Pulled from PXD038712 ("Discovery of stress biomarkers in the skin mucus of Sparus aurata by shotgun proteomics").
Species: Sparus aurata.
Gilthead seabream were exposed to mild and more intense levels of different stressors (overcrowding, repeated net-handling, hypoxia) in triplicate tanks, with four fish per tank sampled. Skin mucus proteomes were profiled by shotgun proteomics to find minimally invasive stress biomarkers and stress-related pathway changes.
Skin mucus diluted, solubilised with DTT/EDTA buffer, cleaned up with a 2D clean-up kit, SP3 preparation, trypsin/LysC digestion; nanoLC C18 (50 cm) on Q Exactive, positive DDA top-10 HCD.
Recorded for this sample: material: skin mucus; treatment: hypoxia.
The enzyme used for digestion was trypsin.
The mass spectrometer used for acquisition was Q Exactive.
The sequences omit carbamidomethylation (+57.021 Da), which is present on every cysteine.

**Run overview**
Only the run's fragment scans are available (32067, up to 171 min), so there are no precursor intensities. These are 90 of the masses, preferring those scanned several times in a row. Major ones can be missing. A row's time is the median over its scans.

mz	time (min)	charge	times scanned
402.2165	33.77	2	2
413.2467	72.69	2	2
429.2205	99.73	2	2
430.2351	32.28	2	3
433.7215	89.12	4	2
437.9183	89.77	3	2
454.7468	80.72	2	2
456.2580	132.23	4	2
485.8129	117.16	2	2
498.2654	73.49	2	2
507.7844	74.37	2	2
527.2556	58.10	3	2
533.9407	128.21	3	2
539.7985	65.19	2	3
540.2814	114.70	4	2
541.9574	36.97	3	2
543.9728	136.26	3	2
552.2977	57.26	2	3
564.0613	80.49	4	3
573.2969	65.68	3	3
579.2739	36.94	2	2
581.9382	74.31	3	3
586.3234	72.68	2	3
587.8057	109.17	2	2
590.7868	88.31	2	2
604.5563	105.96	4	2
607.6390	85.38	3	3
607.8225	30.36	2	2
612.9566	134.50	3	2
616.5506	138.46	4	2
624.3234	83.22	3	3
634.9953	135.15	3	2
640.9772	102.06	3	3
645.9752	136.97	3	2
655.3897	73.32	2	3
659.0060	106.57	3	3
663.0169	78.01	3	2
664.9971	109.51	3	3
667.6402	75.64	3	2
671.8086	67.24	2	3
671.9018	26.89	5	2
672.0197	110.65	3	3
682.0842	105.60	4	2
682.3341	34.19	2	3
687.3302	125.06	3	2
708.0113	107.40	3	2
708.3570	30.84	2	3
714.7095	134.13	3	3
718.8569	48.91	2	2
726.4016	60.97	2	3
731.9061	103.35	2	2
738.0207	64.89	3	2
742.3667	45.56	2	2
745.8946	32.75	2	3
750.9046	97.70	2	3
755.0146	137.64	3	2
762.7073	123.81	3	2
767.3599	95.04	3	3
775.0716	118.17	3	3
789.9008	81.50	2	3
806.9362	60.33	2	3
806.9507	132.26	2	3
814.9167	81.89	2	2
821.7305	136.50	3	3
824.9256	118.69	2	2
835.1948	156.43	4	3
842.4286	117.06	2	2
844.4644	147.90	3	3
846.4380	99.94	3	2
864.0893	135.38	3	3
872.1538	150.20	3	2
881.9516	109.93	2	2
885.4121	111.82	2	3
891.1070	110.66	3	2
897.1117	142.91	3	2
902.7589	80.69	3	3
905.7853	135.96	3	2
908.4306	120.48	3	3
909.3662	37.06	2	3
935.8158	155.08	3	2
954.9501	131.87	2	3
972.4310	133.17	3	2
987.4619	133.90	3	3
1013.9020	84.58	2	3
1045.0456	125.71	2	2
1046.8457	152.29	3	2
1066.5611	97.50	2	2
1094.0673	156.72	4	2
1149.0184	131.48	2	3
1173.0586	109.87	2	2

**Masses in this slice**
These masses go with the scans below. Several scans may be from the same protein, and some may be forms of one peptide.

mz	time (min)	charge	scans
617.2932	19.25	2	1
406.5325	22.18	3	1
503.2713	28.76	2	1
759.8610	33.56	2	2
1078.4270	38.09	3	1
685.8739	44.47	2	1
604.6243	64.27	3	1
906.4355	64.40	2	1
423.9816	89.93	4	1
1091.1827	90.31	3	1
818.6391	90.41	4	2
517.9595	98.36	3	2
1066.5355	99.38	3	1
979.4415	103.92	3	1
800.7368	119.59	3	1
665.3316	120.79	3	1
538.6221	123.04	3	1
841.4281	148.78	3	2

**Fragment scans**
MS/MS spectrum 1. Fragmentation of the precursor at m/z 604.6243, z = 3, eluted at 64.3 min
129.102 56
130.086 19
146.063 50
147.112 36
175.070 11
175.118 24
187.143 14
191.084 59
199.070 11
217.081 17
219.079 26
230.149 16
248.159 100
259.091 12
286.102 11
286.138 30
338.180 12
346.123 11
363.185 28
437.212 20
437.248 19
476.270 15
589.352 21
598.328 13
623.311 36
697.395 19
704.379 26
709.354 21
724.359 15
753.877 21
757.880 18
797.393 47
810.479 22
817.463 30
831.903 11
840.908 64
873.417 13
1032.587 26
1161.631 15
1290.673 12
Best candidate: MSSSEEESKIDLLDTK
Posterior probability: 99%
Matched peaks:
y_2	248.16
y_15^2+	840.91
a_2	191.08
y_1-H2O	129.10
y_14^2+	797.39
y_1	147.11
y_7	817.46
y_3	363.19
b_2	219.08
y_6	704.38
y_9	1032.59
y_13^2+	753.88
y_5	589.35
y_1-NH3	130.09
internal-SE	217.08
y_2-H2O	230.15
y_10	1161.63
y_4	476.27
internal-EE	259.09
y_11	1290.67
internal-SE-H2O	199.07
internal-SS	175.07
y_15-H2O^2+	831.90
internal-SEE	346.12
Likely co-fragmented peptide: VLHEAEGHIVTCETNTGEVYR (4+), giving y_1 175.12, y_2 338.18, y_3 437.25, y_5 623.31, y_6 724.36, b_8 873.42

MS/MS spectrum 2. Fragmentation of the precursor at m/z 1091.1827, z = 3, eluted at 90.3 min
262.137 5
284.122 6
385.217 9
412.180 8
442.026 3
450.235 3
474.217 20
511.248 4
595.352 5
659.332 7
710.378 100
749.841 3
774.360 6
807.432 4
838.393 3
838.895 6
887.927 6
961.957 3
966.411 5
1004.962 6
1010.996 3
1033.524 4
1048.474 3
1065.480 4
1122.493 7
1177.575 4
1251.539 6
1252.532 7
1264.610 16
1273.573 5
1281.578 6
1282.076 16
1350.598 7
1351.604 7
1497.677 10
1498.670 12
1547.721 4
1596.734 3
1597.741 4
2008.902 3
Best candidate: RVEPLDPPEGSSPGEQVFVEGYENGKPDDK
Posterior probability: 99%
Matched peaks:
b_6	710.38
y_4	474.22
y_24^2+ M+1	1282.08
b_12	1264.61
y_13 M+1	1498.67
y_13	1497.68
b_3	385.22
internal-PGEQ	412.18
y_12 M+1	1351.60
y_11 M+1	1252.53
y_6	659.33
y_10	1122.49
y_12	1350.60
b_17^2+	887.93
b_15^2+	774.36
b_16^2+ M+1	838.90
internal-PEG	284.12
y_11	1251.54
y_24^2+	1281.58
b_5	595.35
y_2	262.14
b_7	807.43
y_14 M+1	1597.74
internal-PGEQV	511.25
b_11	1177.58
y_9	1065.48
b_9	1033.52
b_15	1547.72
b_16^2+	838.39
y_14	1596.73
b_19^2+	1011.00

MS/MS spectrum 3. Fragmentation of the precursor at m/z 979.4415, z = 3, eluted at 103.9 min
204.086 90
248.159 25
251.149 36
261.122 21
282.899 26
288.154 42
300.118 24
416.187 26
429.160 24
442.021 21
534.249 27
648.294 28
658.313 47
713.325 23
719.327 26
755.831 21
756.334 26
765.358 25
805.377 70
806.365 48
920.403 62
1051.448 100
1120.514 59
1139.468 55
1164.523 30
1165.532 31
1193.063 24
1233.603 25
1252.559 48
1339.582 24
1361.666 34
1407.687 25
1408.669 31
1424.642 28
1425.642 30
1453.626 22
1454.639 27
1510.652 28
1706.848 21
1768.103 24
Best candidate: RGSDELFSSCISNGPYIMNSANGNDTK selected as M+2
Posterior probability: 99%
Matched peaks:
y_10	1051.45
b_7	805.38
y_9	920.40
b_10	1139.47
b_11	1252.56
y_8	806.37
b_6	658.31
y_11 M+1	1165.53
a_13	1425.64
y_11	1164.52
y_13	1424.64
b_14	1510.65
y_6	648.29
y_5	534.25
b_13 M+1	1454.64
y_7	719.33
b_4	416.19
b_14^2+ M+1	756.33
y_2	248.16
b_12	1339.58
b_13	1453.63
b_14^2+	755.83
internal-PY	261.12

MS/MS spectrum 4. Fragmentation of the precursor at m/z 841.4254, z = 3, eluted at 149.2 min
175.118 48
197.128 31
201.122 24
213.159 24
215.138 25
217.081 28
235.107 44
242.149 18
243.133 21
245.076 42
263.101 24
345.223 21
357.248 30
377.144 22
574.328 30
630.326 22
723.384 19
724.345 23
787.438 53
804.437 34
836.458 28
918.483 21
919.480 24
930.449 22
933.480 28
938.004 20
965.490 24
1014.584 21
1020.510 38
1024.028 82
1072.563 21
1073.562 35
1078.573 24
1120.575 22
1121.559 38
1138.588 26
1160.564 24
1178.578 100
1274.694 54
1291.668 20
Best candidate: ICNNMLLAIGMIGTSETMNLGIR
Posterior probability: 90%
Matched peaks:
y_11	1178.58
y_1	175.12
y_10	1121.56
y_9	1020.51
y_7	804.44
y_8	933.48
y_11-H2O	1160.56
b_8	930.45
y_3	345.22
y_12	1291.67
internal-AIG	242.15

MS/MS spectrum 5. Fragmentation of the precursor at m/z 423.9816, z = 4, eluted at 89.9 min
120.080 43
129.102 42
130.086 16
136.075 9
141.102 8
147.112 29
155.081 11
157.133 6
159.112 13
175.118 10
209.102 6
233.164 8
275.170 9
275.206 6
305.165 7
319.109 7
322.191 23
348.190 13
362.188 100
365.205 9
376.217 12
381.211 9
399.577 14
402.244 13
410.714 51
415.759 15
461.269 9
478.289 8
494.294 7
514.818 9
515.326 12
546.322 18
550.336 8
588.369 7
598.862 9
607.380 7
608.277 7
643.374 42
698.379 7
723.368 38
Best candidate: RAHLMNPMVPGLTGAK
Posterior probability: 99%
Matched peaks:
b_6^2+	362.19
b_7^2+	410.71
y_7	643.37
y_1-H2O	129.10
b_6	723.37
y_1	147.11
y_7^2+	322.19
y_6	546.32
y_1-NH3	130.09
y_4	376.22
internal-PG	155.08
b_3	365.21
y_3	275.17
b_4	478.29
b_5^2+	305.17
internal-AH	209.10

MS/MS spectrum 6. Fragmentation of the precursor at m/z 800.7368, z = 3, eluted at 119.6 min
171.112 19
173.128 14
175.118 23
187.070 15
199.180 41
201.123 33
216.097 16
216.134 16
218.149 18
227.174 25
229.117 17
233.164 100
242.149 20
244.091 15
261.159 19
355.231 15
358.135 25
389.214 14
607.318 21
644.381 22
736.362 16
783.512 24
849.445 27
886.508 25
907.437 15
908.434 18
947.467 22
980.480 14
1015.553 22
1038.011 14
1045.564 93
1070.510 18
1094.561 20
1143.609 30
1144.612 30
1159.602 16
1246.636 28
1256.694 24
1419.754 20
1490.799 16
Best candidate: FINDQYEAYLQEEININRK
Posterior probability: 90%
Matched peaks:
a_2	233.16
y_9 M+1	1144.61
y_9	1143.61
y_7	886.51
internal-NDQ	358.14
y_10	1256.69
y_8	1015.55
y_15-NH3^2+	947.47
y_5	644.38
y_11	1419.75
b_2	261.16
y_17^2+	1070.51
y_12	1490.80
Likely co-fragmented peptide: LLQSNPVLEAFGNAK (2+), giving y_2 218.15, b_2 227.17, b_3 355.23, y_4 389.21, y_6 607.32, y_7 736.36, y_8 849.45, y_10 1045.56, y_11 1159.60, y_12 1246.64

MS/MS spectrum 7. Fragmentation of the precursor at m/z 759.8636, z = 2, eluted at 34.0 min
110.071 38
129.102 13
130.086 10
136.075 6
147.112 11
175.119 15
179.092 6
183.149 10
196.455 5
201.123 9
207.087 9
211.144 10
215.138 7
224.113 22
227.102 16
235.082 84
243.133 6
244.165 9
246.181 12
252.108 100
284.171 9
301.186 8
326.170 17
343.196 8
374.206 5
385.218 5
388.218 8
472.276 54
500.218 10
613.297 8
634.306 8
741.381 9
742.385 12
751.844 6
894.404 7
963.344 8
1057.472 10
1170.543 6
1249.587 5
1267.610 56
Best candidate: NHPIYMQYSTHK
Posterior probability: 99%
Matched peaks:
b_2	252.11
b_2-NH3	235.08
y_10	1267.61
imm H	110.07
a_2	224.11
y_1-H2O	129.10
y_1	147.11
y_8	1057.47
internal-PI-CO	183.15
internal-PI	211.14
y_1-NH3	130.09
y_2	284.17
y_10^2+	634.31
y_7	894.40
imm Y	136.08
y_10-H2O	1249.59
internal-PIY	374.21
y_3	385.22

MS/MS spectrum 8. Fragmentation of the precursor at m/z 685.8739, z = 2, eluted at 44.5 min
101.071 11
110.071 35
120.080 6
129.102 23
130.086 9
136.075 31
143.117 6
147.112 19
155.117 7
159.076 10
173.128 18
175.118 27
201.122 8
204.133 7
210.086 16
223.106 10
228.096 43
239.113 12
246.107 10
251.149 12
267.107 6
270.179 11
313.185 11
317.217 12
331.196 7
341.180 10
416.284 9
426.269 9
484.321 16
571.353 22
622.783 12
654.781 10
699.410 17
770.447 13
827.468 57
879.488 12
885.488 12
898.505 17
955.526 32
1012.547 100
Best candidate: ASSIGGAGAQSPVLR
Posterior probability: 99%
Matched peaks:
y_11	1012.55
y_8	827.47
b_3-H2O	228.10
y_10	955.53
y_1	175.12
y_5	571.35
internal-SI-CO	173.13
y_9	898.51
y_6	699.41
y_4	484.32
y_7	770.45
imm Q	101.07
b_3	246.11
b_2	159.08
b_4-H2O	341.18
internal-SI	201.12

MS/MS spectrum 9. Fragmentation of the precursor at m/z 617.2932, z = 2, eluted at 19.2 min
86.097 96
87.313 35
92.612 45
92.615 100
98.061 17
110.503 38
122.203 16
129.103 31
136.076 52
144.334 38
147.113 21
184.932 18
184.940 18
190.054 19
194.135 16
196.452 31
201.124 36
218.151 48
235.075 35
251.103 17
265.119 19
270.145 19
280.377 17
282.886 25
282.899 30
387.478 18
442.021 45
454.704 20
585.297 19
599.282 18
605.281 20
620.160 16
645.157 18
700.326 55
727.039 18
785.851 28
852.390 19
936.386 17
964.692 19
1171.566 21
Best candidate: LSSM(+15.99)VTEHDAK
Posterior probability: 99%
Matched peaks:
imm L/I	86.10
y_6	700.33
y_2	218.15
b_2	201.12
y_1-H2O	129.10
y_1	147.11
b_3-H2O	270.15
precursor-CH4SO^2+	585.30
y_5	599.28

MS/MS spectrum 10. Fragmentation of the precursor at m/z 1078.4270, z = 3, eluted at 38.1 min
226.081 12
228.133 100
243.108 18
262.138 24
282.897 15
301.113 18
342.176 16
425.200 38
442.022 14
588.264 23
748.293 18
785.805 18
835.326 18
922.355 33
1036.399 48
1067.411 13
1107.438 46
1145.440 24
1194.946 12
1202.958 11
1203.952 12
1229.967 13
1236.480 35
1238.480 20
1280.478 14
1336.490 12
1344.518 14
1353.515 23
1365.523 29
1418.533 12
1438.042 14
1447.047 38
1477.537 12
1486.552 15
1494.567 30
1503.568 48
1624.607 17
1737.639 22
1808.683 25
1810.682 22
Best candidate: VQNGEETADSEHQANEEEEANSSCYYDK
Posterior probability: 99%
Matched peaks:
b_2	228.13
y_26^2+	1503.57
y_8	1036.40
y_9	1107.44
y_3	425.20
y_10	1236.48
y_7	922.36
y_12	1494.57
y_11	1365.52
y_15	1808.68
y_19^2+	1145.44
y_2	262.14
y_4	588.26
y_23^2+	1353.52
y_14	1737.64
y_21^2+	1238.48
internal-NGE	301.11
y_6	835.33
internal-QN	243.11
y_5	748.29
b_3	342.18
b_26^2+	1486.55
y_25-NH3^2+	1438.04
y_23-H2O^2+	1344.52
y_21-NH3^2+	1229.97
y_12-NH3	1477.54
y_20^2+	1202.96

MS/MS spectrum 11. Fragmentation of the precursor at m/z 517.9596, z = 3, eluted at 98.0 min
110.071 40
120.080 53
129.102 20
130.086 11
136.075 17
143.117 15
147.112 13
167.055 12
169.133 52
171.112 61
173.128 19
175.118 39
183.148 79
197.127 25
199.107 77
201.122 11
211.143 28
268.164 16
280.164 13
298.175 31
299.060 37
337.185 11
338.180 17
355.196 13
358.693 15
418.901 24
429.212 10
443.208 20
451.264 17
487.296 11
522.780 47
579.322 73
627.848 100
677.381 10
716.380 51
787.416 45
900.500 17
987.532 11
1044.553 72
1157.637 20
Best candidate: TPVPLGSLAHQIYR
Posterior probability: 99%
Matched peaks:
y_11^2+	627.85
internal-PL-CO	183.15
b_2	199.11
y_4	579.32
y_9	1044.55
a_2	171.11
internal-PV-CO	169.13
y_5	716.38
y_9^2+	522.78
y_6	787.42
imm H	110.07
y_1	175.12
b_3	298.18
internal-PL	211.14
internal-PV	197.13
y_11^3+	418.90
y_10	1157.64
internal-SL-CO	173.13
y_3	451.26
y_7	900.50
imm Y	136.08
y_2	338.18
internal-PLG	268.16
y_5^2+	358.69
b_3-H2O	280.16
internal-PLGS	355.20
y_8	987.53
internal-SL	201.12
y_12^2+	677.38

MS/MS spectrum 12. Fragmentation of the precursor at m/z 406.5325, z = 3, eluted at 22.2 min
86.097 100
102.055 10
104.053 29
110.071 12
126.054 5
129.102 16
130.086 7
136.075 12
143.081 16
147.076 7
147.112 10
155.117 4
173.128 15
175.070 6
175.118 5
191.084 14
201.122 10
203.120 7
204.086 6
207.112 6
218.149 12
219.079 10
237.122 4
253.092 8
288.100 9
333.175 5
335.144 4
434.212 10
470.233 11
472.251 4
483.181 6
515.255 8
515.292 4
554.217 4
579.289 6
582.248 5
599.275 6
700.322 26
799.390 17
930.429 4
Compared with scan 9, the neutral mass is about 16.00 Da lighter. Recurring here: that scan's b_2, y_1, y_2, y_5 and y_6.
Best candidate: LSSMVTEHDAK
Posterior probability: 99%
Matched peaks:
imm L/I	86.10
imm M	104.05
y_6	700.32
y_7	799.39
y_1-H2O	129.10
a_2	173.13
internal-SM-CO	191.08
y_2	218.15
imm H	110.07
y_4	470.23
y_1	147.11
internal-SM	219.08
imm E	102.06
b_2	201.12
internal-HD	253.09
internal-SS-CO	147.08
y_1-NH3	130.09
internal-SS	175.07
internal-TEHD	483.18
y_5	599.28
y_5-NH3	582.25
y_3	333.18
y_8	930.43

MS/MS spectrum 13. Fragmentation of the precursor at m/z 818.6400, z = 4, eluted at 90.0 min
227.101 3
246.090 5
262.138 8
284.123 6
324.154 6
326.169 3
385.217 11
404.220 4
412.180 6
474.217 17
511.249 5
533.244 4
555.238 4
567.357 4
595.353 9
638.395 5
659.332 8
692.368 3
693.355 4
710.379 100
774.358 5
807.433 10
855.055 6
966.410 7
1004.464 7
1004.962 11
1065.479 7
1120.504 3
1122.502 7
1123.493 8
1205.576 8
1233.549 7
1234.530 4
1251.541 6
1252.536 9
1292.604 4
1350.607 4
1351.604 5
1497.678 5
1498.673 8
Same neutral mass as scan 2, at another charge and at about the same time. The peaks in common include scan 2's y_2, y_4, y_6, y_9, y_10, y_11, y_12 and y_13.
Best candidate: RVEPLDPPEGSSPGEQVFVEGYENGKPDDK
Posterior probability: 90%
Matched peaks:
b_6	710.38
y_4	474.22
y_18^2+ M+1	1004.96
b_3	385.22
b_7	807.43
b_5	595.35
y_11 M+1	1252.54
y_2	262.14
y_6	659.33
y_13 M+1	1498.67
y_9	1065.48
y_18^2+	1004.46
y_10	1122.50
y_11	1251.54
internal-PPE	324.15
internal-PGEQ	412.18
internal-PEG	284.12
internal-PGEQV	511.25
y_12 M+1	1351.60
y_13	1497.68
y_12	1350.61
b_6-NH3	693.36
b_7^2+	404.22
a_5	567.36
internal-PPEGSS	555.24
y_9^2+	533.24
internal-VEP	326.17
b_6-H2O	692.37
internal-EP	227.10

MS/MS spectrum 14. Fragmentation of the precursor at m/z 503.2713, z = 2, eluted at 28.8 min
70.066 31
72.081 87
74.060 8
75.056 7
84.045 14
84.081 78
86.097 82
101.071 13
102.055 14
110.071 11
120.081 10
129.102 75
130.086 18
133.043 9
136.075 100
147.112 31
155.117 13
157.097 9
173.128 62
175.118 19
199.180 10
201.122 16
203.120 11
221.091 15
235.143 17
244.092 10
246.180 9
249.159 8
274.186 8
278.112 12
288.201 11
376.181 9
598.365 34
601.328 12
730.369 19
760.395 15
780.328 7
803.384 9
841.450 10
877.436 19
Best candidate: KFESPELR
Posterior probability: 99%
Matched peaks:
imm L/I	86.10
imm K-NH3	84.08
imm P	70.07
y_7	877.44
y_1	175.12
y_6	730.37
imm E-H2O	84.05
imm E	102.06
y_5	601.33
y_2	288.20
imm F	120.08

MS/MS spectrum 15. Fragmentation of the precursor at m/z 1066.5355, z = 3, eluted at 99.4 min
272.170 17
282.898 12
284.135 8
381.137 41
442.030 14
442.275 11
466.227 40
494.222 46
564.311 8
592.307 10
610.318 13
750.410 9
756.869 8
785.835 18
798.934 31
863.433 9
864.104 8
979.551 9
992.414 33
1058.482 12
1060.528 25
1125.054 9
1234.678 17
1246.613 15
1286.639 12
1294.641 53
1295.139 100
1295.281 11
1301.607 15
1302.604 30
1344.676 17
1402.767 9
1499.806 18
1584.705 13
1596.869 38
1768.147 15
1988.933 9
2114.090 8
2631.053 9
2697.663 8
Best candidate: QPDGLVPGSAAENNNHPPPAPSAPLPSLAEPR
Posterior probability: 60%
Matched peaks:
y_26^2+ M+1	1295.14
y_26^2+	1294.64
b_5-NH3	494.22
b_4-NH3	381.14
y_16	1596.87
y_16^2+	798.93
precursor-H2O^3+	1060.53
y_15	1499.81
y_12	1234.68
y_2	272.17
b_6	610.32
b_16-NH3	1584.71
b_6-H2O	592.31
y_15^2+	750.41
y_9	979.55
y_14	1402.77

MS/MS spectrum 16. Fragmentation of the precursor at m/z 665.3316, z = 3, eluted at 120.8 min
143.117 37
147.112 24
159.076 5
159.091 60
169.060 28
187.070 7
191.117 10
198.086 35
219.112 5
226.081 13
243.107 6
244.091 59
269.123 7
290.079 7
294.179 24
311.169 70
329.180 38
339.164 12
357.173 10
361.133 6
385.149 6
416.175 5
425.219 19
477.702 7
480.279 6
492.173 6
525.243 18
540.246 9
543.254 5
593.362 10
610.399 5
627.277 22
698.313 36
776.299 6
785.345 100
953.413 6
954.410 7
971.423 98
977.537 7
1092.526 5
Best candidate: AFCEPGNIQNNGVLSFVK
Posterior probability: 90%
Matched peaks:
y_1	147.11
y_5	593.36
a_2	191.12
y_9	977.54
y_4	480.28
b_7	776.30
b_3-H2O	361.13
b_2	219.11

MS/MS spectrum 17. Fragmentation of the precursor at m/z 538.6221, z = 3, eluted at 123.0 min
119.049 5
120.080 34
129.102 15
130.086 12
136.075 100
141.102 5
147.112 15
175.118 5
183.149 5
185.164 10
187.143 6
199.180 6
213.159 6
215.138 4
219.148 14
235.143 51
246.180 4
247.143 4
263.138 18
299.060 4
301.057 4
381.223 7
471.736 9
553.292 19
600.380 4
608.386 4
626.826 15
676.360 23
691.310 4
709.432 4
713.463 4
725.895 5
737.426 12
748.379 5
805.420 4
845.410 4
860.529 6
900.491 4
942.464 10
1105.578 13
Best candidate: YVVFPLRGEFCVK
Posterior probability: 99%
Matched peaks:
imm Y	136.08
a_2	235.14
imm F	120.08
y_11^2+	676.36
y_9^2+	553.29
b_2	263.14
y_1-H2O	129.10
y_1	147.11
y_10^2+	626.83
internal-VF-CO	219.15
y_9	1105.58
y_1-NH3	130.09
y_12^2+	725.90
internal-VF	247.14
y_2	246.18

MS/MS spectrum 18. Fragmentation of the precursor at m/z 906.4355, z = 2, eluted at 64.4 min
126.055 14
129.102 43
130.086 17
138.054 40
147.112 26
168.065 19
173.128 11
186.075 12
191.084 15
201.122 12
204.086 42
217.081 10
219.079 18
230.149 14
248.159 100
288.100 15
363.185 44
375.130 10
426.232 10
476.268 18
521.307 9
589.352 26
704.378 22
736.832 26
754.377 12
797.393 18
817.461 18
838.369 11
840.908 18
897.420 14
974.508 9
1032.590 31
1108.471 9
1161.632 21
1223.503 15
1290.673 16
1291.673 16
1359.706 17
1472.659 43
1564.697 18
Same neutral mass as scan 1, at another charge and at about the same time. Shared peaks include that scan's y_5, y_6, y_7, y_9, y_10, y_11, y_14^2+ and y_15^2+.
Best candidate: MSSSEEESKIDLLDTK
Posterior probability: 99%
Matched peaks:
y_2	248.16
y_3	363.19
y_1-H2O	129.10
y_9	1032.59
y_5	589.35
y_1	147.11
y_6	704.38
y_10	1161.63
y_15^2+	840.91
y_7	817.46
b_2	219.08
b_14	1564.70
y_14^2+	797.39
y_4	476.27
y_1-NH3	130.09
y_11 M+1	1291.67
y_11	1290.67
b_11	1223.50
a_2	191.08
b_3-H2O	288.10
precursor-H2O^2+	897.42
y_2-H2O	230.15
internal-SE	217.08
b_4-H2O	375.13
b_10	1108.47

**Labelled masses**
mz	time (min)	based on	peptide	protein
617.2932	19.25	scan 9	LSSM(+15.99)VTEHDAK	YARS1
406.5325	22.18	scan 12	LSSMVTEHDAK	YARS1
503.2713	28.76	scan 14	KFESPELR	YARS1
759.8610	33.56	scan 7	NHPIYMQYSTHK	PTBP1
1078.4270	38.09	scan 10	VQNGEETADSEHQANEEEEANSSCYYDK	LSM14A
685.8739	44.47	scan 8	ASSIGGAGAQSPVLR	PTBP1
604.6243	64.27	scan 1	MSSSEEESKIDLLDTK	YARS1
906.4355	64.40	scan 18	MSSSEEESKIDLLDTK	YARS1
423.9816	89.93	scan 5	RAHLMNPMVPGLTGAK	YARS1
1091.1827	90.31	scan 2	RVEPLDPPEGSSPGEQVFVEGYENGKPDDK	YARS1
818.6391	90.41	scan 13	RVEPLDPPEGSSPGEQVFVEGYENGKPDDK	YARS1
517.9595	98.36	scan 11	TPVPLGSLAHQIYR	HIBADH
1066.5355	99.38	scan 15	QPDGLVPGSAAENNNHPPPAPSAPLPSLAEPR (uncertain)	SEPTIN9, if the peptide is right
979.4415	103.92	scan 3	RGSDELFSSCISNGPYIMNSANGNDTK selected as M+2	PTBP1
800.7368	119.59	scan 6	FINDQYEAYLQEEININRK	SEPTIN9
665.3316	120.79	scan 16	AFCEPGNIQNNGVLSFVK	YARS1
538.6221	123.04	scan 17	YVVFPLRGEFCVK	YARS1
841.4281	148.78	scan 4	ICNNMLLAIGMIGTSETMNLGIR	HIBADH

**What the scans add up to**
- Scans 1, 2, 5, 9, 12, 13, 14, 16, 17 and 18: 7 peptides of Tyrosine--tRNA ligase (YARS1, A0A671U9T9). These scans cover residues 136-146, 207-238, 248-278, 327-334 and 456-485 of its 533 residues.
- Scans 3, 7 and 8: 3 peptides of Polypyrimidine tract-binding protein 1 (PTBP1, A0A671YY51). These scans cover residues 32-58, 136-147 and 184-198 of its 575 residues.
- Scans 4 and 11: 2 peptides of 3-hydroxyisobutyrate dehydrogenase (HIBADH, A0A671UV77). These scans cover residues 203-225 and 291-304 of its 330 residues.